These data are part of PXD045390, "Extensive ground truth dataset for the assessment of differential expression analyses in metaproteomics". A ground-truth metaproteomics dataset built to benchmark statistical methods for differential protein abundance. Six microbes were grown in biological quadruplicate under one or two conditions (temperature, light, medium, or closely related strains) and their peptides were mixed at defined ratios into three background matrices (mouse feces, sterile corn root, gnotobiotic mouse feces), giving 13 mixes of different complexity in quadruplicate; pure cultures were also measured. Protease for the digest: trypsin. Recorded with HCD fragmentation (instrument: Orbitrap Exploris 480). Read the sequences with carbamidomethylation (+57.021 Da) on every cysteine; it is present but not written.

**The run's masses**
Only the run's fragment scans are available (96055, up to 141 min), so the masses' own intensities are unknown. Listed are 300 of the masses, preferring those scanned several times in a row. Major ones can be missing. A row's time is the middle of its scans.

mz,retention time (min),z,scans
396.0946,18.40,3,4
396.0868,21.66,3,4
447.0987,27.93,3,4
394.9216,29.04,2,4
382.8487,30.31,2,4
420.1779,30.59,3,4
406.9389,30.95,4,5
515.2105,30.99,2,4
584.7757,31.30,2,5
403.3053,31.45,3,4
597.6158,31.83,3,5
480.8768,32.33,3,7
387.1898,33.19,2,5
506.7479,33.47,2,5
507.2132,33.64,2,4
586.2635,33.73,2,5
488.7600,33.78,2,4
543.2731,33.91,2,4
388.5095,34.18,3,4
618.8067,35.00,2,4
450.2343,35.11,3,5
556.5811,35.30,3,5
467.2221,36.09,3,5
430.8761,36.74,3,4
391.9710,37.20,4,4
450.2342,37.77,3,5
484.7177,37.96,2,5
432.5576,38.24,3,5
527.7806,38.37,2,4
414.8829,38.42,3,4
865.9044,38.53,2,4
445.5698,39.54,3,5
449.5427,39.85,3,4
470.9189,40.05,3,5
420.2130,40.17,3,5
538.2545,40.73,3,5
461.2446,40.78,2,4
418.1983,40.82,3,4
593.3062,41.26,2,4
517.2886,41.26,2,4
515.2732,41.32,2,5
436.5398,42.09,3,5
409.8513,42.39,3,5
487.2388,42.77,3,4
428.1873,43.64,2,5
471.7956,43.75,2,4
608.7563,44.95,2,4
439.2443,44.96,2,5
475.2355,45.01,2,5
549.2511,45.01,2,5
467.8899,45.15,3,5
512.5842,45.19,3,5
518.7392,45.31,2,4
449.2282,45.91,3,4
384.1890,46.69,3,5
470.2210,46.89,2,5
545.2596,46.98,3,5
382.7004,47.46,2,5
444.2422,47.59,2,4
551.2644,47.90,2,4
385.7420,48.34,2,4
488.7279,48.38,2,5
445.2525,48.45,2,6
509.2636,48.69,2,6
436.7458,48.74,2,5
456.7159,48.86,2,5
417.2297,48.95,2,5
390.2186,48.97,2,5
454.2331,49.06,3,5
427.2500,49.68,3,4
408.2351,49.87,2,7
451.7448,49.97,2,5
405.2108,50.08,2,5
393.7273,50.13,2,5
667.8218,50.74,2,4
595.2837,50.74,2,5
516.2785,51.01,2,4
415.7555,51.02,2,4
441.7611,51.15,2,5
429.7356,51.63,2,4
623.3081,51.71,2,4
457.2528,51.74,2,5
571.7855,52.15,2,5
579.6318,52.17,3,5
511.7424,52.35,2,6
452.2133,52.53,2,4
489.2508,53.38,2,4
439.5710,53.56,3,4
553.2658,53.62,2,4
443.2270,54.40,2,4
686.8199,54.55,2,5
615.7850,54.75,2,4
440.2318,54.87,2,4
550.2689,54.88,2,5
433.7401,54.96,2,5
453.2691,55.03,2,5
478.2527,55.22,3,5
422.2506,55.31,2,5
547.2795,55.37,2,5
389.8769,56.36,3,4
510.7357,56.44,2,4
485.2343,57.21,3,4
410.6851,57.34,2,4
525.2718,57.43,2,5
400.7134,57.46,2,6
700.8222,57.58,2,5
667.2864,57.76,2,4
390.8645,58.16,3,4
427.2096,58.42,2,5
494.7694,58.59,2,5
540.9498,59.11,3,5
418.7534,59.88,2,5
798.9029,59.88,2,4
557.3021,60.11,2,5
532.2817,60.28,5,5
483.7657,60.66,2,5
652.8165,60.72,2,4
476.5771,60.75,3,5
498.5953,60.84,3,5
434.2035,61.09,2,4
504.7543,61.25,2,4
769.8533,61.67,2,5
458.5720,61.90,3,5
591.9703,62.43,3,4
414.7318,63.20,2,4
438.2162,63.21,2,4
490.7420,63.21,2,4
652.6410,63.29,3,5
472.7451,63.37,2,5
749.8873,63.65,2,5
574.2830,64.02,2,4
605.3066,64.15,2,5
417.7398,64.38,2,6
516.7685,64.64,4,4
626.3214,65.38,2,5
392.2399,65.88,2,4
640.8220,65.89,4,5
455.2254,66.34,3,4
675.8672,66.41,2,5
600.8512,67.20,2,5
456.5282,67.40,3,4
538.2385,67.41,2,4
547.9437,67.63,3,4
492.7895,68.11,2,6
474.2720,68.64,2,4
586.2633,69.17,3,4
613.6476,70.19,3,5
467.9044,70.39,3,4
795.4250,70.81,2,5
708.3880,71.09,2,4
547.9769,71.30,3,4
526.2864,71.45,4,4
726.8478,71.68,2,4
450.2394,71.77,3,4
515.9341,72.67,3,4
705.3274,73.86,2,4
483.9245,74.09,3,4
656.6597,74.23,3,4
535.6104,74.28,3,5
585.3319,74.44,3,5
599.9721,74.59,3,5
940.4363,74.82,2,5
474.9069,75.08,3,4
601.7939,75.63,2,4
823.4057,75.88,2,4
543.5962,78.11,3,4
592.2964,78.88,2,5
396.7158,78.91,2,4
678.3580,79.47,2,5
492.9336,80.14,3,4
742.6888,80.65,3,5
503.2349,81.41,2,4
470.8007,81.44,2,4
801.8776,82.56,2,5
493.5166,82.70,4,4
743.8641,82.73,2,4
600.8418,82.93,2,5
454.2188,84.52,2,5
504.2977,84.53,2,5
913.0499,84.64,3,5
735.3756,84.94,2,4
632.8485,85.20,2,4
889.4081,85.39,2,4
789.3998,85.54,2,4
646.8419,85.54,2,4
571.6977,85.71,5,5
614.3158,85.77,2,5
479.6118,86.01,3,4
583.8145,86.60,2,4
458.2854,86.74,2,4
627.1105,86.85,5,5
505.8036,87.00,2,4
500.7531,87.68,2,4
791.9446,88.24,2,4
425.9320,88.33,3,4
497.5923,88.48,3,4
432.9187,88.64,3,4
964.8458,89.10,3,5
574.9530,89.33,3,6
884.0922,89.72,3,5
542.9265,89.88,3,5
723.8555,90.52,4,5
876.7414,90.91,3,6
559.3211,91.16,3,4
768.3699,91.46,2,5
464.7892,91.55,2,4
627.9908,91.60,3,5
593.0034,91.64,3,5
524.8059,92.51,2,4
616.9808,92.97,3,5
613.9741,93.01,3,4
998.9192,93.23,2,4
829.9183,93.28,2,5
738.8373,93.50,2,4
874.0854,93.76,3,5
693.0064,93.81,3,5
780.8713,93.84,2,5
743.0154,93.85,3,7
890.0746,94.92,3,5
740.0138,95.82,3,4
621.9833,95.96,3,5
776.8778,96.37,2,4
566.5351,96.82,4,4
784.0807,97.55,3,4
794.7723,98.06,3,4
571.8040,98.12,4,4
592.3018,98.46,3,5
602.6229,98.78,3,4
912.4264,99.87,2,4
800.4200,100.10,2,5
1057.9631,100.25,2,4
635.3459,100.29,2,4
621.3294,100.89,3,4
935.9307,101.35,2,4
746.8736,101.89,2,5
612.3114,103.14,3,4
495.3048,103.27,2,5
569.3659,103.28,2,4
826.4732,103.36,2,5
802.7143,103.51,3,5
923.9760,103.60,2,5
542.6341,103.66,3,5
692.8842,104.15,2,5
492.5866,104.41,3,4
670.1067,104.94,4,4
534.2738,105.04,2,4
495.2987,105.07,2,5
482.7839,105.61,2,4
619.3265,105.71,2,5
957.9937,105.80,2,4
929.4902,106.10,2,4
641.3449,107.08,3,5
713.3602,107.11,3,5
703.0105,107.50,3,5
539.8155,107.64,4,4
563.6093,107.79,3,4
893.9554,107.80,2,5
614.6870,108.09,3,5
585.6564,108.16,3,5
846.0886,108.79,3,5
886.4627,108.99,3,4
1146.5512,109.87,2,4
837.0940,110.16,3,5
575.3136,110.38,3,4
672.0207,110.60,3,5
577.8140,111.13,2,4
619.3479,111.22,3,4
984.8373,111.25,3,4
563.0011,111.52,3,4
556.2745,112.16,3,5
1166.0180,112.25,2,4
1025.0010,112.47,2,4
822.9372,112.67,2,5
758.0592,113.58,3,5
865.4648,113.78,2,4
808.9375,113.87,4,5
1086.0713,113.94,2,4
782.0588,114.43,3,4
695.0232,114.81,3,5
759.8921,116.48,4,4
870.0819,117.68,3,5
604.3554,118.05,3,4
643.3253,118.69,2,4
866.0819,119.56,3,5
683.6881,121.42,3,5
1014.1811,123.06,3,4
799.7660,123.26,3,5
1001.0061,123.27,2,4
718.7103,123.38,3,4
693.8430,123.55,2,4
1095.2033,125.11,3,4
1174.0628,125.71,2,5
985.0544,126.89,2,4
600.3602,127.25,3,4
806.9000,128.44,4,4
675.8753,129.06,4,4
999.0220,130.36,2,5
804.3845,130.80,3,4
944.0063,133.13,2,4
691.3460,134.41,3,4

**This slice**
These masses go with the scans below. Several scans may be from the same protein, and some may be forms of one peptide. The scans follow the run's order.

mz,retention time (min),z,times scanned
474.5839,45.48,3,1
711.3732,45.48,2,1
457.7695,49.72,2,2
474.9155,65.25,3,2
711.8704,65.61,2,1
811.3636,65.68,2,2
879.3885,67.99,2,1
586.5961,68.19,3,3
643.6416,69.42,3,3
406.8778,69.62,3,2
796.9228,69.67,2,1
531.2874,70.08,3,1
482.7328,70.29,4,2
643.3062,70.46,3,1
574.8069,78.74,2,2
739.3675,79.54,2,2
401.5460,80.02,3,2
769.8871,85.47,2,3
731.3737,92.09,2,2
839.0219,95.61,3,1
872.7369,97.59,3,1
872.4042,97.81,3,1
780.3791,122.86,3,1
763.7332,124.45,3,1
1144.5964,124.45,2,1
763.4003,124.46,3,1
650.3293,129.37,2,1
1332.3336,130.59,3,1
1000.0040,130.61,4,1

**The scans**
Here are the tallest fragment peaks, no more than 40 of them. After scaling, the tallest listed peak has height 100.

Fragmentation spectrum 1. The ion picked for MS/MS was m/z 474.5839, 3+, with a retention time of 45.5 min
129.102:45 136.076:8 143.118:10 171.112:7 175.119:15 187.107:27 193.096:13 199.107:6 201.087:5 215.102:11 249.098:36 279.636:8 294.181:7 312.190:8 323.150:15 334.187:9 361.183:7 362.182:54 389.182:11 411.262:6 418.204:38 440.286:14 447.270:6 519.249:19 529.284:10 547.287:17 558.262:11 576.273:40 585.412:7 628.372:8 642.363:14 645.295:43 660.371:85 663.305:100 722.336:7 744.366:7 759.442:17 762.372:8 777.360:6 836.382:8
Fragment assignments: 175.119 -> y_1, 361.183 -> y_3, 418.204 -> y_4, 519.249 -> y_5, 576.273 -> y_6, 663.305 -> y_7, 762.372 -> y_8, 547.287 -> b_5, 660.371 -> b_6, 759.442 -> b_7, 558.262 -> y_6-H2O, 279.636 -> y_6-H2O++, 645.295 -> y_7-H2O, 323.150 -> y_7-H2O++, 744.366 -> y_8-H2O, 642.363 -> b_6-H2O, 193.096 -> a_2, 171.112 -> internal PT-CO, 187.107 -> internal VS, 199.107 -> internal PT, 294.181 -> internal PTL-H2O, 312.190 -> internal PTL, 411.262 -> internal PTLV, 440.286 -> internal KPTL, 136.076 -> Imm-Y
Possible identities:
* GYKPTLVSGTGGER	near certain
Protein: Vitamin B12-dependent ribonucleotide reductase (RL1945, Q1MHX2, Rhizobium johnstonii)

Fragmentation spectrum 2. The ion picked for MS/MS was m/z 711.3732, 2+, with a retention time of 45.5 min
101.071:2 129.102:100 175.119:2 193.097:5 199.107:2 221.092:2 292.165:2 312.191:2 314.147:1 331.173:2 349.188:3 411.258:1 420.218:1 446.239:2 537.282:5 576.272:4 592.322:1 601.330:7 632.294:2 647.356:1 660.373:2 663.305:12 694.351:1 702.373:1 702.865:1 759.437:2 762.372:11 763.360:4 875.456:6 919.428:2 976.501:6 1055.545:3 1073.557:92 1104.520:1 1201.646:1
Same neutral mass as scan 1, in a different charge state and at about the same time. The peaks in common include that scan's b_6, b_7, y_1, y_6, y_7 and y_8.
Fragment assignments: 175.119 -> y_1, 576.272 -> y_6, 663.305 -> y_7, 762.372 -> y_8, 875.456 -> y_9, 976.501 -> y_10, 1073.557 -> y_11, 537.282 -> y_11++, 1201.646 -> y_12, 601.330 -> y_12++, 221.092 -> b_2, 349.188 -> b_3, 446.239 -> b_4, 660.373 -> b_6, 759.437 -> b_7, 1055.545 -> y_11-H2O, 592.322 -> y_12-H2O++, 331.173 -> b_3-H2O, 193.097 -> a_2, 702.373 -> parent-H2O++, 702.865 -> parent-NH3++, 199.107 -> internal PT, 292.165 -> internal YK, 312.191 -> internal PTL, 411.258 -> internal PTLV
Possible identities:
* GYKPTLVSGTGGER	near certain
Protein: Vitamin B12-dependent ribonucleotide reductase (RL1945, Q1MHX2, Rhizobium johnstonii)

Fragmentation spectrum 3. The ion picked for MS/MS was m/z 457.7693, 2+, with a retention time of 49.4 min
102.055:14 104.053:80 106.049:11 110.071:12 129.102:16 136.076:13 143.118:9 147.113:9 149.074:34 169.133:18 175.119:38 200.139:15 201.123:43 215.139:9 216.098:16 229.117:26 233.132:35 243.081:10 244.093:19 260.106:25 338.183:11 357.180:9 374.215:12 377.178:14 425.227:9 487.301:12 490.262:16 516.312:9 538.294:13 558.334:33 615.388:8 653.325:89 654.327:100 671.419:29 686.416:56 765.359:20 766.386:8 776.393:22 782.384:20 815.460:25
Fragment assignments: 147.113 -> y_1, 516.312 -> y_5, 686.416 -> y_7, 815.460 -> y_8, 229.117 -> b_2, 129.102 -> y_1-H2O, 201.123 -> a_2, 102.055 -> Imm-E
Possible identities:
* VEAVNAALK	near certain
Protein: Vitamin B12-dependent ribonucleotide reductase (RL1945, Q1MHX2, Rhizobium johnstonii)

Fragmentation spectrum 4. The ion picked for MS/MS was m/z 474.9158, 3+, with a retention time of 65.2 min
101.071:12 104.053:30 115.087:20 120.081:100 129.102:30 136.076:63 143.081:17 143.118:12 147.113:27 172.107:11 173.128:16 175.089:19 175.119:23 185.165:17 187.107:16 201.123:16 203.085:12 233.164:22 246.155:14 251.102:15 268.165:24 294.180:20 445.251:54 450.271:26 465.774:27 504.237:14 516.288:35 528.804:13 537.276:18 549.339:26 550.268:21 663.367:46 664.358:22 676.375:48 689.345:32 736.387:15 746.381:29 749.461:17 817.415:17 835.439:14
Fragment assignments: 175.119 -> y_1, 246.155 -> y_2, 445.251 -> y_5, 516.288 -> y_6, 835.439 -> y_9, 143.081 -> b_2, 689.345 -> b_8, 115.087 -> a_2, 120.081 -> Imm-F
Possible identities:
* AASTGTVTAFAGAAAR	near certain
Protein: Vitamin B12-dependent ribonucleotide reductase (RL1945, Q1MHX2, Rhizobium johnstonii)

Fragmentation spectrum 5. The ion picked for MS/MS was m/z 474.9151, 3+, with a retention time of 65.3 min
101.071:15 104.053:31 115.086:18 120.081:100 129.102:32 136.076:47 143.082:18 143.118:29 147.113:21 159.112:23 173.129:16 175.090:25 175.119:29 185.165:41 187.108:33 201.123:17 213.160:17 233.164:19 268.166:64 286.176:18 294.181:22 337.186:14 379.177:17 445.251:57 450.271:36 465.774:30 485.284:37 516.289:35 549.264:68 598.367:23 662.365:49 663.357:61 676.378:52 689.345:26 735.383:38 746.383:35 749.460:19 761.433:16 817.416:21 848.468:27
Same precursor as scan 4 and at about the same time. Recurring here: scan 4's b_2, b_8, y_1, y_5 and y_6.
Fragment assignments: 175.119 -> y_1, 445.251 -> y_5, 516.289 -> y_6, 663.357 -> y_7, 143.082 -> b_2, 689.345 -> b_8, 115.086 -> a_2, 120.081 -> Imm-F
Possible identities:
* AASTGTVTAFAGAAAR	very likely
Protein: Vitamin B12-dependent ribonucleotide reductase (RL1945, Q1MHX2, Rhizobium johnstonii)

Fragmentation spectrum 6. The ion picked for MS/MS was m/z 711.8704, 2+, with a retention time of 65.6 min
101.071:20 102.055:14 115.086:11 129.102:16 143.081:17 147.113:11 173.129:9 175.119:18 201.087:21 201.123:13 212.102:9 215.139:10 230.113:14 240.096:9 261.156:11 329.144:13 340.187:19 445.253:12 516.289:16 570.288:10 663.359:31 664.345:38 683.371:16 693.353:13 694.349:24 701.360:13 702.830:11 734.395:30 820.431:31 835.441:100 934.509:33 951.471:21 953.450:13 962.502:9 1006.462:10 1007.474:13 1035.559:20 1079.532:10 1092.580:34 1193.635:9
Same neutral mass as scan 4, at another charge and at about the same time. Shared peaks include scan 4's b_2, y_1, y_5, y_6 and y_9.
Fragment assignments: 175.119 -> y_1, 445.253 -> y_5, 516.289 -> y_6, 663.359 -> y_7, 734.395 -> y_8, 835.441 -> y_9, 934.509 -> y_10, 1035.559 -> y_11, 1092.580 -> y_12, 1193.635 -> y_13, 143.081 -> b_2, 230.113 -> b_3, 212.102 -> b_3-H2O, 570.288 -> b_7-H2O, 115.086 -> a_2, 173.129 -> internal TV-CO, 201.123 -> internal TV
Possible identities:
* AASTGTVTAFAGAAAR	near certain
Protein: Vitamin B12-dependent ribonucleotide reductase (RL1945, Q1MHX2, Rhizobium johnstonii)
Probable second peptide in the scan: LTQQMGVGAQFGGK, 2+, precursor 711.36. Ions: 147.113 -> y_1, 215.139 -> b_2, 261.156 -> y_3, 664.345 -> y_7, 820.431 -> y_9, 951.471 -> y_10, 1079.532 -> y_11

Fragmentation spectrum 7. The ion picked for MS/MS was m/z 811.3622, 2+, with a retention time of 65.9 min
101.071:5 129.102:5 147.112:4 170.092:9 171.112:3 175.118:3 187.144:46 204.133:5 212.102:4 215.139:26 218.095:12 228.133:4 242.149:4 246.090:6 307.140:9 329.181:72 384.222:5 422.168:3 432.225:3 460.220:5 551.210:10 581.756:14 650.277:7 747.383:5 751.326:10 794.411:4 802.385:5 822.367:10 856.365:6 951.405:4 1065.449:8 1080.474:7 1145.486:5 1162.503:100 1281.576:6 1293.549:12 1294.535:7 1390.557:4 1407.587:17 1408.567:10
Fragment assignments: 147.112 -> y_1, 307.140 -> y_2, 422.168 -> y_3, 551.210 -> y_4, 650.277 -> y_5, 751.326 -> y_6, 822.367 -> y_7, 951.405 -> y_8, 1065.449 -> y_9, 1162.503 -> y_10, 581.756 -> y_10++, 1293.549 -> y_11, 1407.587 -> y_12, 215.139 -> b_2, 329.181 -> b_3, 460.220 -> b_4, 129.102 -> y_1-H2O, 1145.486 -> y_10-NH3, 1390.557 -> y_12-NH3, 187.144 -> a_2, 432.225 -> a_4, 212.102 -> internal PN, 218.095 -> internal NM-CO, 228.133 -> internal IN, 246.090 -> internal NM
Possible identities:
* TINMPNEATVEDCK	near certain
Protein: Vitamin B12-dependent ribonucleotide reductase (RL1945, Q1MHX2, Rhizobium johnstonii)

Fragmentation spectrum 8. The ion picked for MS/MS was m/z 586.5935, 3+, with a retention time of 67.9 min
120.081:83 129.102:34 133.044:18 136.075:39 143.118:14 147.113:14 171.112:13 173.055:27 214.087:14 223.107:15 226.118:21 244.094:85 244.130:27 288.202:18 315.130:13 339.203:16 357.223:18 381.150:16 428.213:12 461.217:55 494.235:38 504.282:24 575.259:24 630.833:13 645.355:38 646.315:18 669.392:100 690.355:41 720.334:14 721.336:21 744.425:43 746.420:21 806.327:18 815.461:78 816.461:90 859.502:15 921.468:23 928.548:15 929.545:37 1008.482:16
Fragment assignments: 147.113 -> y_1, 461.217 -> y_4, 575.259 -> y_5, 806.327 -> y_7, 244.094 -> b_2, 381.150 -> b_3, 494.235 -> b_4, 690.355 -> b_6, 129.102 -> y_1-H2O, 120.081 -> Imm-F, 133.044 -> Imm-C(cam)
Possible identities:
* NEHLPVFDCANPCGK	near certain
Protein: Vitamin B12-dependent ribonucleotide reductase (RL1945, Q1MHX2, Rhizobium johnstonii)

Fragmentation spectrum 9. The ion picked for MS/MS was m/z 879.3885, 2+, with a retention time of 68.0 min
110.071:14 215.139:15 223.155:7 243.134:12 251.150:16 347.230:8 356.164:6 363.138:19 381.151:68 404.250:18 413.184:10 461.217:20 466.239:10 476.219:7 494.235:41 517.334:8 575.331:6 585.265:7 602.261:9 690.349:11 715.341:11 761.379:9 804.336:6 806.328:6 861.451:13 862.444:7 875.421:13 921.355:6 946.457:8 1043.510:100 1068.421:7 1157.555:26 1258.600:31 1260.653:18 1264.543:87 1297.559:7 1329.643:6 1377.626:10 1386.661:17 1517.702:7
The same neutral mass as scan 8, in a different charge state and at about the same time. Recurring here: that scan's b_3, b_4, y_4 and y_7.
Fragment assignments: 461.217 -> y_4, 806.328 -> y_7, 921.355 -> y_8, 1068.421 -> y_9, 1264.543 -> y_11, 1377.626 -> y_12, 381.151 -> b_3, 494.235 -> b_4, 1297.559 -> b_11, 363.138 -> b_3-H2O, 466.239 -> a_4, 223.155 -> internal HL-CO, 251.150 -> internal HL, 110.071 -> Imm-H
Possible identities:
* NEHLPVFDCANPCGK	very likely
Protein: Vitamin B12-dependent ribonucleotide reductase (RL1945, Q1MHX2, Rhizobium johnstonii)

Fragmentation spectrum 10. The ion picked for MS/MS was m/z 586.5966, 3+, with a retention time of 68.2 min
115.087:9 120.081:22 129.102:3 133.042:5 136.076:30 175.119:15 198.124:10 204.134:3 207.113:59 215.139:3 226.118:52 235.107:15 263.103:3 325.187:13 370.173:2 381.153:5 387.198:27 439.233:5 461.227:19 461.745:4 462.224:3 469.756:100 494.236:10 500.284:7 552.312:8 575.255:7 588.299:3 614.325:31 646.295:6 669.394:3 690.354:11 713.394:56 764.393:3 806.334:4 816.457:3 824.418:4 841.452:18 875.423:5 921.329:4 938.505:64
Same neutral mass as scan 9, at another charge and at about the same time. Recurring here: scan 9's b_3, b_4, y_4 and y_7.
Fragment assignments: 204.134 -> y_2, 461.227 -> y_4, 575.255 -> y_5, 646.295 -> y_6, 806.334 -> y_7, 381.153 -> b_3, 494.236 -> b_4, 690.354 -> b_6, 129.102 -> y_1-H2O, 120.081 -> Imm-F, 133.042 -> Imm-C(cam)
Possible identities:
* NEHLPVFDCANPCGK	very likely
Protein: Vitamin B12-dependent ribonucleotide reductase (RL1945, Q1MHX2, Rhizobium johnstonii)
Probable second peptide in the scan: AYPQVNIPDR, 2+, precursor 586.81. Ions: 175.119 -> y_1, 235.107 -> b_2, 387.198 -> y_3, 500.284 -> y_4, 614.325 -> y_5, 713.394 -> y_6, 841.452 -> y_7, 938.505 -> y_8

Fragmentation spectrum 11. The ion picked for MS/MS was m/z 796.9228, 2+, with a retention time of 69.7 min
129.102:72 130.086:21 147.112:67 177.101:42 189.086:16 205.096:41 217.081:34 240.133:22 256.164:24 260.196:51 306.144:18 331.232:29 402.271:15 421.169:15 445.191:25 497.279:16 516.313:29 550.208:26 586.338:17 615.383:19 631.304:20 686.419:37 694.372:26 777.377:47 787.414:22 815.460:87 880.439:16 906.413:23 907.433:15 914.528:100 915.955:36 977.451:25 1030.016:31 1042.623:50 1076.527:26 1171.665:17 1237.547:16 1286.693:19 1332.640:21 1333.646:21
Fragment assignments: 147.112 -> y_1, 260.196 -> y_2, 331.232 -> y_3, 402.271 -> y_4, 516.313 -> y_5, 615.383 -> y_6, 686.419 -> y_7, 815.460 -> y_8, 914.528 -> y_9, 1042.623 -> y_10, 1171.665 -> y_11, 586.338 -> y_11++, 1286.693 -> y_12, 694.372 -> y_13++, 205.096 -> b_2, 306.144 -> b_3, 421.169 -> b_4, 550.208 -> b_5, 777.377 -> b_7, 906.413 -> b_8, 977.451 -> b_9, 1076.527 -> b_10, 631.304 -> b_12++, 1332.640 -> b_13, 129.102 -> y_1-H2O, 130.086 -> y_1-NH3, 177.101 -> a_2, 787.414 -> parent-H2O++, 189.086 -> internal TD-CO, 217.081 -> internal TD, 256.164 -> internal AAL, 1333.646 -> b_13 13C
Possible identities:
* GFTDEKVEAVNAALK picked at isotope +1	near certain
Protein: Vitamin B12-dependent ribonucleotide reductase (RL1945, Q1MHX2, Rhizobium johnstonii)

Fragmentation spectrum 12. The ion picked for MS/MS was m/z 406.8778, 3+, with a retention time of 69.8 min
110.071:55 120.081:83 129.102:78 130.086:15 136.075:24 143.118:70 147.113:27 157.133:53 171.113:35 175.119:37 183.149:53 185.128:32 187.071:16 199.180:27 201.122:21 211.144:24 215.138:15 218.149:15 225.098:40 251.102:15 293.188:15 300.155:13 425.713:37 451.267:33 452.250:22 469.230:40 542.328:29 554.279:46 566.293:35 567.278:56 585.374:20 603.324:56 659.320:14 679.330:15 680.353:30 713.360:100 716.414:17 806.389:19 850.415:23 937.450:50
Fragment assignments: 147.113 -> y_1, 659.320 -> y_5, 806.389 -> y_6, 171.113 -> b_2, 300.155 -> b_3, 129.102 -> y_1-H2O, 130.086 -> y_1-NH3, 143.118 -> a_2, 110.071 -> Imm-H, 120.081 -> Imm-F
Possible identities:
* IGEIFIDM[Oxidation]HK	toss-up
* LGEIFIDM[Oxidation]HK	toss-up
Leucine and isoleucine cannot be told apart here.
Protein: Vitamin B12-dependent ribonucleotide reductase (RL1945, Q1MHX2, Rhizobium johnstonii)

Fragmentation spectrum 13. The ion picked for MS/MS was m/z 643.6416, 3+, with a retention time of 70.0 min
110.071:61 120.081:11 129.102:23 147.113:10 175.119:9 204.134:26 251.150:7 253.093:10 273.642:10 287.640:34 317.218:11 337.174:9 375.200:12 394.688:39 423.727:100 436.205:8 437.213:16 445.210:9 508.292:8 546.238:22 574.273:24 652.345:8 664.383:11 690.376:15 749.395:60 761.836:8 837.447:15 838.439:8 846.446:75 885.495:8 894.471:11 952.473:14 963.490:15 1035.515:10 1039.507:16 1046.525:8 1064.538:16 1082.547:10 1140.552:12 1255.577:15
Fragment assignments: 147.113 -> y_1, 204.134 -> y_2, 317.218 -> y_3, 690.376 -> y_7, 837.447 -> y_8, 952.473 -> y_9, 1039.507 -> y_10, 1140.552 -> y_11, 1255.577 -> y_12, 253.093 -> b_2, 437.213 -> b_4, 574.273 -> b_5, 287.640 -> b_5++, 337.174 -> b_6++, 394.688 -> b_7++, 445.210 -> b_8++, 546.238 -> b_10++, 129.102 -> y_1-H2O, 436.205 -> b_8-H2O++, 761.836 -> b_14-H2O++, 110.071 -> Imm-H, 120.081 -> Imm-F
Possible identities:
* HDLAHVDTSDFSNTALGK picked at isotope +1	near certain
Protein: Vitamin B12-dependent ribonucleotide reductase (RL1945, Q1MHX2, Rhizobium johnstonii)

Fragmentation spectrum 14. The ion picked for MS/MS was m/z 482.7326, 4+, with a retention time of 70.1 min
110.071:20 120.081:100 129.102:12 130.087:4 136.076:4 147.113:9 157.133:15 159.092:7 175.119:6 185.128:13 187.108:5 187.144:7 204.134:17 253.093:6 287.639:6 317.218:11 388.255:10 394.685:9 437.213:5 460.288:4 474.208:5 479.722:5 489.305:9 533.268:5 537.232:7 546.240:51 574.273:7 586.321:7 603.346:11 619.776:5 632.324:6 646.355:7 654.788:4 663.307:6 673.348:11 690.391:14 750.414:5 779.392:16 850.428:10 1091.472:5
Fragment assignments: 147.113 -> y_1, 204.134 -> y_2, 317.218 -> y_3, 388.255 -> y_4, 489.305 -> y_5, 603.346 -> y_6, 253.093 -> b_2, 437.213 -> b_4, 574.273 -> b_5, 287.639 -> b_5++, 673.348 -> b_6, 394.685 -> b_7++, 1091.472 -> b_10, 546.240 -> b_10++, 619.776 -> b_11++, 129.102 -> y_1-H2O, 130.087 -> y_1-NH3, 187.108 -> y_2-NH3, 586.321 -> y_6-NH3, 479.722 -> b_9-H2O++, 537.232 -> b_10-H2O++, 157.133 -> internal LA-CO, 185.128 -> internal LA, 110.071 -> Imm-H, 120.081 -> Imm-F
Possible identities:
* HDLAHVDTSDFSNTALGK	near certain
Protein: Vitamin B12-dependent ribonucleotide reductase (RL1945, Q1MHX2, Rhizobium johnstonii)

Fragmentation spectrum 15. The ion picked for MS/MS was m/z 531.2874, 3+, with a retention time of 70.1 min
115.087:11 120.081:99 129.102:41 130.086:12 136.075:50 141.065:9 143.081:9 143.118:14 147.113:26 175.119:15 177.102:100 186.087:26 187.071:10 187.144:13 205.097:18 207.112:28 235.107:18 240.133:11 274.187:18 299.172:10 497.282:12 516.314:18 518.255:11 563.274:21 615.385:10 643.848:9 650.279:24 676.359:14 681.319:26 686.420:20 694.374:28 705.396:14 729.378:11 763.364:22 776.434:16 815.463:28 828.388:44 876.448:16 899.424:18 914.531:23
Relative to scan 3, the neutral mass is about 677.32 Da heavier. Shared peaks include scan 3's y_1, y_5, y_7 and y_8.
Fragment assignments: 147.113 -> y_1, 516.314 -> y_5, 615.385 -> y_6, 686.420 -> y_7, 815.463 -> y_8, 914.531 -> y_9, 643.848 -> y_12++, 694.374 -> y_13++, 205.097 -> b_2, 129.102 -> y_1-H2O, 130.086 -> y_1-NH3, 177.102 -> a_2, 115.087 -> internal AA-CO, 143.081 -> internal AA, 186.087 -> internal NA, 120.081 -> Imm-F
Possible identities:
* GFTDEKVEAVNAALK	very likely
Protein: Vitamin B12-dependent ribonucleotide reductase (RL1945, Q1MHX2, Rhizobium johnstonii)
Probable second peptide in the scan: YAFYEDVR, 2+, precursor 531.75. Ions: 175.119 -> y_1, 235.107 -> b_2, 274.187 -> y_2, 518.255 -> y_4, 681.319 -> y_5, 828.388 -> y_6, 899.424 -> y_7

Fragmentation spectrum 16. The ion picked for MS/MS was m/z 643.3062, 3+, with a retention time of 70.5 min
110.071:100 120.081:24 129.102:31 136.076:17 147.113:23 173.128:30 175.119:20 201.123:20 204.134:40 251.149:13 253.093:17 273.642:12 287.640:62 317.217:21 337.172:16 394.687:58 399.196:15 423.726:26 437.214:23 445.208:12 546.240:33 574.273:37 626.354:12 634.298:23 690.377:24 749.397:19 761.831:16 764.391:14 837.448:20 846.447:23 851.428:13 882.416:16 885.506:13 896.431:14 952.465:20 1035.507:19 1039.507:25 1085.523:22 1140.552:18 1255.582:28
Same neutral mass as scan 14, in a different charge state and at about the same time. The peaks in common include scan 14's b_4, b_5, b_5++, b_7++, b_10++, y_1, y_2 and y_3.
Fragment assignments: 147.113 -> y_1, 204.134 -> y_2, 317.217 -> y_3, 690.377 -> y_7, 837.448 -> y_8, 952.465 -> y_9, 1039.507 -> y_10, 1140.552 -> y_11, 1255.582 -> y_12, 253.093 -> b_2, 437.214 -> b_4, 574.273 -> b_5, 287.640 -> b_5++, 337.172 -> b_6++, 394.687 -> b_7++, 445.208 -> b_8++, 546.240 -> b_10++, 129.102 -> y_1-H2O, 761.831 -> b_14-H2O++, 110.071 -> Imm-H, 120.081 -> Imm-F
Possible identities:
* HDLAHVDTSDFSNTALGK	near certain
Protein: Vitamin B12-dependent ribonucleotide reductase (RL1945, Q1MHX2, Rhizobium johnstonii)

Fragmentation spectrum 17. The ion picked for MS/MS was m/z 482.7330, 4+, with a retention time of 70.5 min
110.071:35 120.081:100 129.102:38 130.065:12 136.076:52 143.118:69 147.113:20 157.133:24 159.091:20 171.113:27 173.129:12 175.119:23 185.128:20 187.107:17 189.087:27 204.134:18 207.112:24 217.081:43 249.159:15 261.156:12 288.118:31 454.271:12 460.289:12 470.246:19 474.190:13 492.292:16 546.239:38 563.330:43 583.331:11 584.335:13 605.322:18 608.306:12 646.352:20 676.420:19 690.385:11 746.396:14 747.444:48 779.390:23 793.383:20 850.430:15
The same precursor as scan 14 and at about the same time. Recurring here: that scan's b_10++, y_1 and y_2.
Fragment assignments: 147.113 -> y_1, 204.134 -> y_2, 690.385 -> y_7, 546.239 -> b_10++, 129.102 -> y_1-H2O, 187.107 -> y_2-NH3, 110.071 -> Imm-H, 120.081 -> Imm-F
Possible identities:
* HDLAHVDTSDFSNTALGK	toss-up
Protein: Vitamin B12-dependent ribonucleotide reductase (RL1945, Q1MHX2, Rhizobium johnstonii), if the peptide is right

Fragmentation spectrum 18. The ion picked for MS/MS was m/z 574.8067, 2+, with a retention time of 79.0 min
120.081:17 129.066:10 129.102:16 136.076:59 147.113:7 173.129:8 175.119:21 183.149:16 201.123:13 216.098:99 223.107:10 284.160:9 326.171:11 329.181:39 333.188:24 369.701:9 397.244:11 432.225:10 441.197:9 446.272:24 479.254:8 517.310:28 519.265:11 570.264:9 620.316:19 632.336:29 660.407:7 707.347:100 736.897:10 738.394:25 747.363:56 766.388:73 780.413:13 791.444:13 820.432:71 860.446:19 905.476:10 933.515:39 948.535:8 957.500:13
Fragment assignments: 175.119 -> y_1, 519.265 -> y_4, 620.316 -> y_5, 707.347 -> y_6, 820.432 -> y_7, 933.515 -> y_8, 216.098 -> b_2, 329.181 -> b_3, 173.129 -> internal LS-CO, 201.123 -> internal LS
Possible identities:
* TNLLSTGWTR	near certain
Protein: Vitamin B12-dependent ribonucleotide reductase (RL1945, Q1MHX2, Rhizobium johnstonii)
Probable second peptide in the scan: YSYRPVPLDDALSAR, 3+, precursor 574.96. Ions: 333.188 -> y_3, 446.272 -> y_4, 517.310 -> y_5, 570.264 -> b_4, 632.336 -> y_6, 747.363 -> y_7, 766.388 -> b_6, 860.446 -> y_8, 957.500 -> y_9

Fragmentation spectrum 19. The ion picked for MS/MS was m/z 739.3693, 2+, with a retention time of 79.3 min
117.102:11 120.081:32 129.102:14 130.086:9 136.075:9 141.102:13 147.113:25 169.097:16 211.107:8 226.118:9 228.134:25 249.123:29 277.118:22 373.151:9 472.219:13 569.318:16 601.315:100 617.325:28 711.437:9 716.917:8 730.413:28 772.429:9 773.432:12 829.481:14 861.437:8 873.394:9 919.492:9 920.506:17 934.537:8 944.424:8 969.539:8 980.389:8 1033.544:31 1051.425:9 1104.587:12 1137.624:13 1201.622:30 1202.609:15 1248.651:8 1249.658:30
Fragment assignments: 147.113 -> y_1, 617.325 -> y_6, 730.413 -> y_7, 829.481 -> y_8, 1033.544 -> y_10, 1104.587 -> y_11, 1201.622 -> y_12, 601.315 -> y_12++, 277.118 -> b_2, 129.102 -> y_1-H2O, 130.086 -> y_1-NH3, 969.539 -> y_10-CH4SO, 1137.624 -> y_12-CH4SO, 569.318 -> y_12-CH4SO++, 249.123 -> a_2, 141.102 -> internal PA-CO, 169.097 -> internal PA, 226.118 -> internal PAG, 120.081 -> Imm-F
Possible identities:
* FEPAGM[Oxidation]VIGNDAIK	near certain
Protein: Vitamin B12-dependent ribonucleotide reductase (RL1945, Q1MHX2, Rhizobium johnstonii)

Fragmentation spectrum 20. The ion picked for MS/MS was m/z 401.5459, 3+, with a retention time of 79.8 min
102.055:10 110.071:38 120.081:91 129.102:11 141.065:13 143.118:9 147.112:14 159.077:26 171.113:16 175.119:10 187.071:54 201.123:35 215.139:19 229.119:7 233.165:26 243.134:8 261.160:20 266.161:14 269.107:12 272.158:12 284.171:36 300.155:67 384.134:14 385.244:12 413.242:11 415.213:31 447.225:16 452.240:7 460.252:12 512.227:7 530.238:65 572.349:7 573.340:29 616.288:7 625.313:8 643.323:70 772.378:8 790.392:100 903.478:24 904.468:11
Fragment assignments: 147.112 -> y_1, 284.171 -> y_2, 415.213 -> y_3, 530.238 -> y_4, 643.323 -> y_5, 790.392 -> y_6, 903.478 -> y_7, 452.240 -> y_7++, 171.113 -> b_2, 300.155 -> b_3, 413.242 -> b_4, 129.102 -> y_1-H2O, 266.161 -> y_2-H2O, 512.227 -> y_4-H2O, 625.313 -> y_5-H2O, 772.378 -> y_6-H2O, 143.118 -> a_2, 272.158 -> a_3, 385.244 -> a_4, 159.077 -> internal GE-CO, 187.071 -> internal GE, 201.123 -> internal ID-CO, 215.139 -> internal EI-CO, 229.119 -> internal ID, 233.165 -> internal IF-CO, 243.134 -> internal EI, 261.160 -> internal IF, 269.107 -> internal MH, 384.134 -> internal DMH, 447.225 -> internal GEIF, 102.055 -> Imm-E, 110.071 -> Imm-H, 120.081 -> Imm-F
Possible identities:
* IGEIFIDMHK	toss-up
* LGEIFIDMHK	toss-up
Leucine and isoleucine cannot be told apart here.
Protein: Vitamin B12-dependent ribonucleotide reductase (RL1945, Q1MHX2, Rhizobium johnstonii)

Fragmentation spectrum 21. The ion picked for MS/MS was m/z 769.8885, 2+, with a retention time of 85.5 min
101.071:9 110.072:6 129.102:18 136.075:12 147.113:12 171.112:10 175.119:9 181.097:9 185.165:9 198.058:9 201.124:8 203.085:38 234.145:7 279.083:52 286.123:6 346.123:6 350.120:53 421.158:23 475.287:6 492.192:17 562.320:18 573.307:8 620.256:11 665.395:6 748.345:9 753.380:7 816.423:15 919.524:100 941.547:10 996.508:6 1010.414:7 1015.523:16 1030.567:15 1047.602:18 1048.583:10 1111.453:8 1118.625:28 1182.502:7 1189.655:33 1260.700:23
Fragment assignments: 147.113 -> y_1, 234.145 -> y_2, 475.287 -> y_5, 562.320 -> y_6, 919.524 -> y_9, 1118.625 -> y_11, 1189.655 -> y_12, 1260.700 -> y_13, 279.083 -> b_2, 350.120 -> b_3, 421.158 -> b_4, 492.192 -> b_5, 620.256 -> b_6, 129.102 -> y_1-H2O, 1030.567 -> y_10-NH3, 286.123 -> b_3-CH4SO, 201.124 -> internal IS, 203.085 -> internal MA, 573.307 -> internal PFISGA, 101.071 -> Imm-Q
Possible identities:
* M[Oxidation]MAAAQPFISGAISK	toss-up
* MM[Oxidation]AAAQPFISGAISK	toss-up
Positional isomers that this scan does not fully resolve.
Protein: Vitamin B12-dependent ribonucleotide reductase (RL1945, Q1MHX2, Rhizobium johnstonii)

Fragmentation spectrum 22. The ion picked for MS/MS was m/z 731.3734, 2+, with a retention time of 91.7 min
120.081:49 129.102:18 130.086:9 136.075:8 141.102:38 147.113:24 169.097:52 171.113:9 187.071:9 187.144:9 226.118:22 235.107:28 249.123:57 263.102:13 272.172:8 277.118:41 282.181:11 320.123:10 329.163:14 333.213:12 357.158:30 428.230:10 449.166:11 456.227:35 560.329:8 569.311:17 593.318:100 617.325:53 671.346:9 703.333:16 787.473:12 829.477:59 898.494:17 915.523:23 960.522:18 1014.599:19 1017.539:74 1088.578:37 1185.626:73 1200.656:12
Relative to scan 19, the neutral mass is about 15.99 Da lighter. Recurring here: that scan's b_2, y_1, y_6 and y_8. Shifted by that mass, divided by the ion's charge: that scan's y_10 to 1017.539, y_11 to 1088.578, y_12 to 1185.626, y_12++ to 593.318.
Fragment assignments: 147.113 -> y_1, 617.325 -> y_6, 829.477 -> y_8, 960.522 -> y_9, 1017.539 -> y_10, 1088.578 -> y_11, 1185.626 -> y_12, 593.318 -> y_12++, 277.118 -> b_2, 129.102 -> y_1-H2O, 130.086 -> y_1-NH3, 249.123 -> a_2, 141.102 -> internal PA-CO, 169.097 -> internal PA, 171.113 -> internal IG, 187.071 -> internal DA, 226.118 -> internal PAG, 357.158 -> internal PAGM, 456.227 -> internal PAGMV, 569.311 -> internal PAGMVI, 120.081 -> Imm-F
Possible identities:
* FEPAGMVIGNDAIK	near certain
Protein: Vitamin B12-dependent ribonucleotide reductase (RL1945, Q1MHX2, Rhizobium johnstonii)
Probable second peptide in the scan: DFGEVQNLQVSVK, 2+, precursor 731.88. Ions: 263.102 -> b_2, 320.123 -> b_3, 333.213 -> y_3, 449.166 -> b_4, 915.523 -> y_8, 1014.599 -> y_9, 1200.656 -> y_11

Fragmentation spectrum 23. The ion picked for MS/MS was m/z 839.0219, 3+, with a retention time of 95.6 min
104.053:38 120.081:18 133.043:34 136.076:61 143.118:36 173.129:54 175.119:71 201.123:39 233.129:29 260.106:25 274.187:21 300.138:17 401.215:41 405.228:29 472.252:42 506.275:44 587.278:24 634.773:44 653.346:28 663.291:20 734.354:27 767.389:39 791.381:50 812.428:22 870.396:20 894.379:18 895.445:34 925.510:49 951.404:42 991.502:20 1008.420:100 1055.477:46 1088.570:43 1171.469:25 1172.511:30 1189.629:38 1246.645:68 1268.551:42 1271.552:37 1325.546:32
Fragment assignments: 175.119 -> y_1, 274.187 -> y_2, 405.228 -> y_3, 506.275 -> y_4, 653.346 -> y_5, 767.389 -> y_6, 895.445 -> y_7, 1055.477 -> y_8, 1271.552 -> y_10, 201.123 -> b_2, 173.129 -> a_2, 104.053 -> Imm-M, 120.081 -> Imm-F, 133.043 -> Imm-C(cam), 136.076 -> Imm-Y
Possible identities:
* SIMQGYTGNMCSECQNFTMVR picked at isotope +1	very likely
Protein: Vitamin B12-dependent ribonucleotide reductase (RL1945, Q1MHX2, Rhizobium johnstonii)

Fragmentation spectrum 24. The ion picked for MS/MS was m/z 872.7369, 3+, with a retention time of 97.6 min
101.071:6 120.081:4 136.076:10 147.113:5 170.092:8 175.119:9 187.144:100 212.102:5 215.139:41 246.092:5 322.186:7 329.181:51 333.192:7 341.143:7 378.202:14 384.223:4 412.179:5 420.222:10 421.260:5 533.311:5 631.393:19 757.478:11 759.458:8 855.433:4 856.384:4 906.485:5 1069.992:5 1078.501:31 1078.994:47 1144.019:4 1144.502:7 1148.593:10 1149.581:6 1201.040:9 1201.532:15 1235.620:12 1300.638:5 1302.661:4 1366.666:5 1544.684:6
Fragment assignments: 147.113 -> y_1, 333.192 -> y_2, 420.222 -> y_3, 533.311 -> y_4, 1300.638 -> y_10, 1544.684 -> y_12, 1078.501 -> y_18++, 1144.019 -> y_19++, 1201.040 -> y_20++, 215.139 -> b_2, 329.181 -> b_3, 1069.992 -> y_18-NH3++, 187.144 -> a_2, 212.102 -> internal PN, 246.092 -> internal NM, 341.143 -> internal PNE, 136.076 -> Imm-Y, 1078.994 -> y_18++ 13C, 1201.532 -> y_20++ 13C
Possible identities:
* TINMPNEATVEDCKNAYMLSWK picked at isotope +1	very likely
Protein: Vitamin B12-dependent ribonucleotide reductase (RL1945, Q1MHX2, Rhizobium johnstonii)

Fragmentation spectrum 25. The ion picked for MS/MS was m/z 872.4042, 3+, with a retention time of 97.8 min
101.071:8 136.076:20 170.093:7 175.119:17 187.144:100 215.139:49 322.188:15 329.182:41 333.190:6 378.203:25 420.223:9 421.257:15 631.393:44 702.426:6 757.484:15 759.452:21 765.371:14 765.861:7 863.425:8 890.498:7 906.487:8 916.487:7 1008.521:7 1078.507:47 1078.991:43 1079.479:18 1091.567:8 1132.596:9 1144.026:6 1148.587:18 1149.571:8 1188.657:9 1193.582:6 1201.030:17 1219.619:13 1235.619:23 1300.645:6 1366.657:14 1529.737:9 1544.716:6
Against scan 7, the neutral mass is about 993.48 Da heavier. Recurring here: scan 7's b_2 and b_3. Moved by the same mass, divided by the ion's charge: scan 7's y_4 to 1544.716 (y_12 here), y_10++ to 1078.507 (y_18++ here).
Fragment assignments: 333.190 -> y_2, 420.223 -> y_3, 1544.716 -> y_12, 1078.507 -> y_18++, 1144.026 -> y_19++, 1201.030 -> y_20++, 215.139 -> b_2, 329.182 -> b_3, 187.144 -> a_2, 136.076 -> Imm-Y
Possible identities:
* TINMPNEATVEDCKNAYMLSWK	very likely
Protein: Vitamin B12-dependent ribonucleotide reductase (RL1945, Q1MHX2, Rhizobium johnstonii)
Probable second peptide in the scan: TLYMSGGQM[Oxidation]GAPIVFR, 2+, precursor 872.44. Ions: 175.119 -> y_1, 322.188 -> y_2, 378.203 -> b_3, 421.257 -> y_3, 631.393 -> y_5, 702.426 -> y_6, 759.452 -> y_7, 906.487 -> y_8, 1091.567 -> y_10, 1148.587 -> y_11, 1235.619 -> y_12, 1366.657 -> y_13

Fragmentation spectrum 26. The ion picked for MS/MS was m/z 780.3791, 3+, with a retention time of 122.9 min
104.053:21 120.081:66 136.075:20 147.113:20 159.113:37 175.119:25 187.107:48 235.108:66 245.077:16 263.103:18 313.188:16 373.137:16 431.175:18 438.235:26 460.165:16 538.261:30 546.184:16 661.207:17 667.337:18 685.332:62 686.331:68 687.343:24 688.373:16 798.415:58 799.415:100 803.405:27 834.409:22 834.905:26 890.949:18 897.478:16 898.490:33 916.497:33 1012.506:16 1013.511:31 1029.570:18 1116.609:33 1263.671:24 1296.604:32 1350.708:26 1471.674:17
Fragment assignments: 147.113 -> y_1, 438.235 -> y_4, 688.373 -> y_6, 803.405 -> y_7, 916.497 -> y_8, 1029.570 -> y_9, 1116.609 -> y_10, 1263.671 -> y_11, 1350.708 -> y_12, 834.409 -> y_15++, 890.949 -> y_16++, 187.107 -> b_2, 431.175 -> b_4, 667.337 -> y_12-NH3++, 159.113 -> a_2, 235.108 -> internal SF, 245.077 -> internal DE, 313.188 -> internal QLA, 373.137 -> internal DEQ, 460.165 -> internal SDEQ, 104.053 -> Imm-M, 120.081 -> Imm-F, 834.905 -> y_15++ 13C
Possible identities:
* VSDEQLADMSFSLLDHIGFSK	near certain
Protein: Vitamin B12-dependent ribonucleotide reductase (RL1945, Q1MHX2, Rhizobium johnstonii)

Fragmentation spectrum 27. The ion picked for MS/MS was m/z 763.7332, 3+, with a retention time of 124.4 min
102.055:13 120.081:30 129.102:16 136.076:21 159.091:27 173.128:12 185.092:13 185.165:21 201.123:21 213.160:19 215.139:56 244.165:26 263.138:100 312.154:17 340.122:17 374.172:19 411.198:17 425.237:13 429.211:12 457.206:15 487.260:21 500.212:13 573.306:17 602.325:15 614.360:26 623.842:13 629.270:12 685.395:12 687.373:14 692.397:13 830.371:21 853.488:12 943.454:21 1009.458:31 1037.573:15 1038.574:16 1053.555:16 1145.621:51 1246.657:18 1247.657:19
Fragment assignments: 244.165 -> y_2, 692.397 -> y_6, 1145.621 -> y_10, 573.306 -> y_10++, 1246.657 -> y_11, 623.842 -> y_11++, 457.206 -> b_4, 830.371 -> b_7, 943.454 -> b_8, 129.102 -> y_1-H2O, 340.122 -> b_3-H2O, 102.055 -> a_1, 429.211 -> a_4, 374.172 -> internal PFE, 687.373 -> internal PFELVT, 120.081 -> Imm-F, 136.076 -> Imm-Y, 1247.657 -> y_11 13C
Possible identities:
* ENNVPFELVTPENIATYLPK picked at isotope +1	very likely
Protein: Rhizopine-binding protein (pRL120682, Q1M3D4, Rhizobium johnstonii)

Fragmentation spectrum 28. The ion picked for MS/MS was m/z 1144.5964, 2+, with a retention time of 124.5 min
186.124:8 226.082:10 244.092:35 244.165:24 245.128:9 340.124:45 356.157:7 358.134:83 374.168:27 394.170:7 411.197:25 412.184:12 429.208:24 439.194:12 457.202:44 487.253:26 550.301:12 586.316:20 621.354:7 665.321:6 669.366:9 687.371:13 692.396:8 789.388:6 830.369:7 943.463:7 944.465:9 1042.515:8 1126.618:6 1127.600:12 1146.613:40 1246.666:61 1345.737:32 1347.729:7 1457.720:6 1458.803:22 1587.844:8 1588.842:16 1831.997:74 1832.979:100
Fragment assignments: 244.165 -> y_2, 621.354 -> y_5, 692.396 -> y_6, 1246.666 -> y_11, 1345.737 -> y_12, 1458.803 -> y_13, 1587.844 -> y_14, 1831.997 -> y_16, 244.092 -> b_2, 358.134 -> b_3, 457.202 -> b_4, 830.369 -> b_7, 943.463 -> b_8, 1042.515 -> b_9, 1127.600 -> y_10-H2O, 226.082 -> b_2-H2O, 340.124 -> b_3-H2O, 439.194 -> b_4-H2O, 429.208 -> a_4, 245.128 -> internal PF, 356.157 -> internal PFE-H2O, 374.168 -> internal PFE, 487.253 -> internal PFEL, 687.371 -> internal PFELVT
Possible identities:
* ENNVPFELVTPENIATYLPK	near certain
Protein: Rhizopine-binding protein (pRL120682, Q1M3D4, Rhizobium johnstonii)

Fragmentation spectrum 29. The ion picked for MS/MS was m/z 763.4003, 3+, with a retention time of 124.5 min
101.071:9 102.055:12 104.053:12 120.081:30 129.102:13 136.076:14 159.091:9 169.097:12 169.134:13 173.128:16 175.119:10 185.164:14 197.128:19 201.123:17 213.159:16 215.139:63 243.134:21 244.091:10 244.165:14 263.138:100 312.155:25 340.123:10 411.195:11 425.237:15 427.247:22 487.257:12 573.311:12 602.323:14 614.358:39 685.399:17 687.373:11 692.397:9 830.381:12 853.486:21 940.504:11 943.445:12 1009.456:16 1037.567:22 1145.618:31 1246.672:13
Same neutral mass as scan 28, at another charge and at about the same time. Shared peaks include scan 28's b_2, b_7, b_8, y_2, y_6 and y_11.
Fragment assignments: 244.165 -> y_2, 692.397 -> y_6, 1145.618 -> y_10, 573.311 -> y_10++, 1246.672 -> y_11, 244.091 -> b_2, 830.381 -> b_7, 943.445 -> b_8, 129.102 -> y_1-H2O, 340.123 -> b_3-H2O, 102.055 -> a_1, 487.257 -> internal PFEL, 687.373 -> internal PFELVT, 120.081 -> Imm-F, 136.076 -> Imm-Y
Possible identities:
* ENNVPFELVTPENIATYLPK	very likely
Protein: Rhizopine-binding protein (pRL120682, Q1M3D4, Rhizobium johnstonii)

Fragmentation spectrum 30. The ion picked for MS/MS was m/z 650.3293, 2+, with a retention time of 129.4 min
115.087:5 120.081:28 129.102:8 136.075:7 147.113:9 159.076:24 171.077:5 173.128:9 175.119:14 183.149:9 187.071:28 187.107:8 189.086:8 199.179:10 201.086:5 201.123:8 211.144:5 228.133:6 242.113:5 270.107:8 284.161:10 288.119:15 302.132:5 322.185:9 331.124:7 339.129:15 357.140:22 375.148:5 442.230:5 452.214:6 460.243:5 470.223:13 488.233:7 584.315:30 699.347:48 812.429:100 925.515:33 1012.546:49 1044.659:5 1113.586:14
Fragment assignments: 175.119 -> y_1, 322.185 -> y_2, 584.315 -> y_4, 699.347 -> y_5, 812.429 -> y_6, 925.515 -> y_7, 1012.546 -> y_8, 1113.586 -> y_9, 187.071 -> b_2, 288.119 -> b_3, 375.148 -> b_4, 488.233 -> b_5, 270.107 -> b_3-H2O, 357.140 -> b_4-H2O, 470.223 -> b_5-H2O, 159.076 -> a_2, 171.077 -> internal TS-H2O, 173.128 -> internal SI-CO, 189.086 -> internal TS, 201.123 -> internal SI, 120.081 -> Imm-F, 136.075 -> Imm-Y
Possible identities:
* N[Deamidated]ATSILDYVFR	near certain
Protein: Vitamin B12-dependent ribonucleotide reductase (RL1945, Q1MHX2, Rhizobium johnstonii)

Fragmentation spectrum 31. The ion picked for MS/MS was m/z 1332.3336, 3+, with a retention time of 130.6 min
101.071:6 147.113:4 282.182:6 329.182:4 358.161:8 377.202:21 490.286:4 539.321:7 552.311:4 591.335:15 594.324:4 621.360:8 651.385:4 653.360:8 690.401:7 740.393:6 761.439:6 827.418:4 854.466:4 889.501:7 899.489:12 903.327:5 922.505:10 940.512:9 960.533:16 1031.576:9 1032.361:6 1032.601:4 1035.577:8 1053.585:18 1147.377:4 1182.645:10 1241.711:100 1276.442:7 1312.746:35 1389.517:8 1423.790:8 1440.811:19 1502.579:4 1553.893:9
Fragment assignments: 147.113 -> y_1, 377.202 -> y_3, 490.286 -> y_4, 591.335 -> y_5, 690.401 -> y_6, 761.439 -> y_7, 889.501 -> y_8, 960.533 -> y_9, 1031.576 -> y_10, 1241.711 -> y_12, 621.360 -> y_12++, 1312.746 -> y_13, 1440.811 -> y_14, 1553.893 -> y_15, 329.182 -> b_3, 539.321 -> b_5, 653.360 -> b_6, 740.393 -> b_7, 827.418 -> b_8, 940.512 -> b_9, 1053.585 -> b_10, 1182.645 -> b_11, 1423.790 -> y_14-NH3, 922.505 -> b_9-H2O, 1035.577 -> b_10-H2O, 282.182 -> internal APL, 358.161 -> internal IED, 552.311 -> internal PLAAQA, 101.071 -> Imm-Q
Possible identities:
* LSQPLNSSLIEDEDDEDALEDLLQAPLAAQAVTITEK	near certain
Protein: Vitamin B12-dependent ribonucleotide reductase (RL1945, Q1MHX2, Rhizobium johnstonii)

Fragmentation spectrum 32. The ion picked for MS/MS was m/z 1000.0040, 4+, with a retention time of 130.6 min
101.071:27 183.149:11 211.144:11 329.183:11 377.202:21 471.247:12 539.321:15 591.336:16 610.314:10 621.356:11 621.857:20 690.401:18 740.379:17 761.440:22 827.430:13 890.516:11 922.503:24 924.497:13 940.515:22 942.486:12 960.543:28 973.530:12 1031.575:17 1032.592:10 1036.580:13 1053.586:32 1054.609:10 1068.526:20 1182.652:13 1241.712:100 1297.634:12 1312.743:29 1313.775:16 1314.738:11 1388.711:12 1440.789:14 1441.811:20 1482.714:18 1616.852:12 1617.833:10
Fragment assignments: 377.202 -> y_3, 591.336 -> y_5, 690.401 -> y_6, 761.440 -> y_7, 960.543 -> y_9, 1031.575 -> y_10, 1241.712 -> y_12, 621.356 -> y_12++, 1312.743 -> y_13, 1440.789 -> y_14, 329.183 -> b_3, 539.321 -> b_5, 827.430 -> b_8, 940.515 -> b_9, 1053.586 -> b_10, 1182.652 -> b_11, 922.503 -> b_9-H2O, 1036.580 -> b_10-NH3, 183.149 -> internal PL-CO, 211.144 -> internal PL, 471.247 -> internal LIED, 101.071 -> Imm-Q, 621.857 -> y_12++ 13C
Possible identities:
* LSQPLNSSLIEDEDDEDALEDLLQAPLAAQAVTITEK picked at isotope +2	very likely
Protein: Vitamin B12-dependent ribonucleotide reductase (RL1945, Q1MHX2, Rhizobium johnstonii)

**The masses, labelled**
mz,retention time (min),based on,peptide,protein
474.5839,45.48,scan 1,GYKPTLVSGTGGER,Vitamin B12-dependent ribonucleotide reductase (Q1MHX2)
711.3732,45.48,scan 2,GYKPTLVSGTGGER,Vitamin B12-dependent ribonucleotide reductase (Q1MHX2)
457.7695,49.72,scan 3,VEAVNAALK,Vitamin B12-dependent ribonucleotide reductase (Q1MHX2)
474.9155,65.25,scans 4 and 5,AASTGTVTAFAGAAAR,Vitamin B12-dependent ribonucleotide reductase (Q1MHX2)
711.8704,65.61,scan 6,AASTGTVTAFAGAAAR,Vitamin B12-dependent ribonucleotide reductase (Q1MHX2)
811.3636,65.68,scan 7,TINMPNEATVEDCK,Vitamin B12-dependent ribonucleotide reductase (Q1MHX2)
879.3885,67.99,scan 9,NEHLPVFDCANPCGK,Vitamin B12-dependent ribonucleotide reductase (Q1MHX2)
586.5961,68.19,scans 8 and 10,NEHLPVFDCANPCGK,Vitamin B12-dependent ribonucleotide reductase (Q1MHX2)
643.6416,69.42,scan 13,HDLAHVDTSDFSNTALGK picked at isotope +1,Vitamin B12-dependent ribonucleotide reductase (Q1MHX2)
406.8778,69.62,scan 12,IGEIFIDM[Oxidation]HK (I or L uncertain),Vitamin B12-dependent ribonucleotide reductase (Q1MHX2)
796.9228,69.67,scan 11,GFTDEKVEAVNAALK picked at isotope +1,Vitamin B12-dependent ribonucleotide reductase (Q1MHX2)
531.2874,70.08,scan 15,GFTDEKVEAVNAALK,Vitamin B12-dependent ribonucleotide reductase (Q1MHX2)
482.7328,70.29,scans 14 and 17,HDLAHVDTSDFSNTALGK,Vitamin B12-dependent ribonucleotide reductase (Q1MHX2)
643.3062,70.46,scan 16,HDLAHVDTSDFSNTALGK,Vitamin B12-dependent ribonucleotide reductase (Q1MHX2)
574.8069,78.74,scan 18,TNLLSTGWTR,Vitamin B12-dependent ribonucleotide reductase (Q1MHX2)
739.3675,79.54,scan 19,FEPAGM[Oxidation]VIGNDAIK,Vitamin B12-dependent ribonucleotide reductase (Q1MHX2)
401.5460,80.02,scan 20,IGEIFIDMHK (I or L uncertain),Vitamin B12-dependent ribonucleotide reductase (Q1MHX2)
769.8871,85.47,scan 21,M[Oxidation]MAAAQPFISGAISK (site uncertain),Vitamin B12-dependent ribonucleotide reductase (Q1MHX2)
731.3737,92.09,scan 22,FEPAGMVIGNDAIK,Vitamin B12-dependent ribonucleotide reductase (Q1MHX2)
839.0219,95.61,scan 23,SIMQGYTGNMCSECQNFTMVR picked at isotope +1,Vitamin B12-dependent ribonucleotide reductase (Q1MHX2)
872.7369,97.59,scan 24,TINMPNEATVEDCKNAYMLSWK picked at isotope +1,Vitamin B12-dependent ribonucleotide reductase (Q1MHX2)
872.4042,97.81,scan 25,TINMPNEATVEDCKNAYMLSWK,Vitamin B12-dependent ribonucleotide reductase (Q1MHX2)
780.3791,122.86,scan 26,VSDEQLADMSFSLLDHIGFSK,Vitamin B12-dependent ribonucleotide reductase (Q1MHX2)
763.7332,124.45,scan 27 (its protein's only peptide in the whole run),ENNVPFELVTPENIATYLPK picked at isotope +1,Rhizopine-binding protein (Q1M3D4) (rests on one peptide)
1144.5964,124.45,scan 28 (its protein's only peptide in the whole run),ENNVPFELVTPENIATYLPK,Rhizopine-binding protein (Q1M3D4) (rests on one peptide)
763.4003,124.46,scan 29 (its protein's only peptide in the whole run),ENNVPFELVTPENIATYLPK,Rhizopine-binding protein (Q1M3D4) (rests on one peptide)
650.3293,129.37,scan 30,N[Deamidated]ATSILDYVFR,Vitamin B12-dependent ribonucleotide reductase (Q1MHX2)
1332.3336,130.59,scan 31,LSQPLNSSLIEDEDDEDALEDLLQAPLAAQAVTITEK,Vitamin B12-dependent ribonucleotide reductase (Q1MHX2)
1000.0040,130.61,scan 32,LSQPLNSSLIEDEDDEDALEDLLQAPLAAQAVTITEK picked at isotope +2,Vitamin B12-dependent ribonucleotide reductase (Q1MHX2)

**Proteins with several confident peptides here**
- Scans 1, 2, 3, 4, 5, 6, 7, 8, 9, 10, 11, 12, 13, 14, 15, 16, 18, 19, 20, 21, 22, 23, 24, 25, 26, 30, 31 and 32: 16 peptides of Vitamin B12-dependent ribonucleotide reductase (RL1945, Q1MHX2, Rhizobium johnstonii). These scans cover residues 758-772, 797-817, 841-855, 869-905, 920-956, 1002-1011, 1049-1073, 1083-1100, 1107-1130, 1146-1161 and 1234-1254 of its 1271 residues. Scan 17 may belong here too.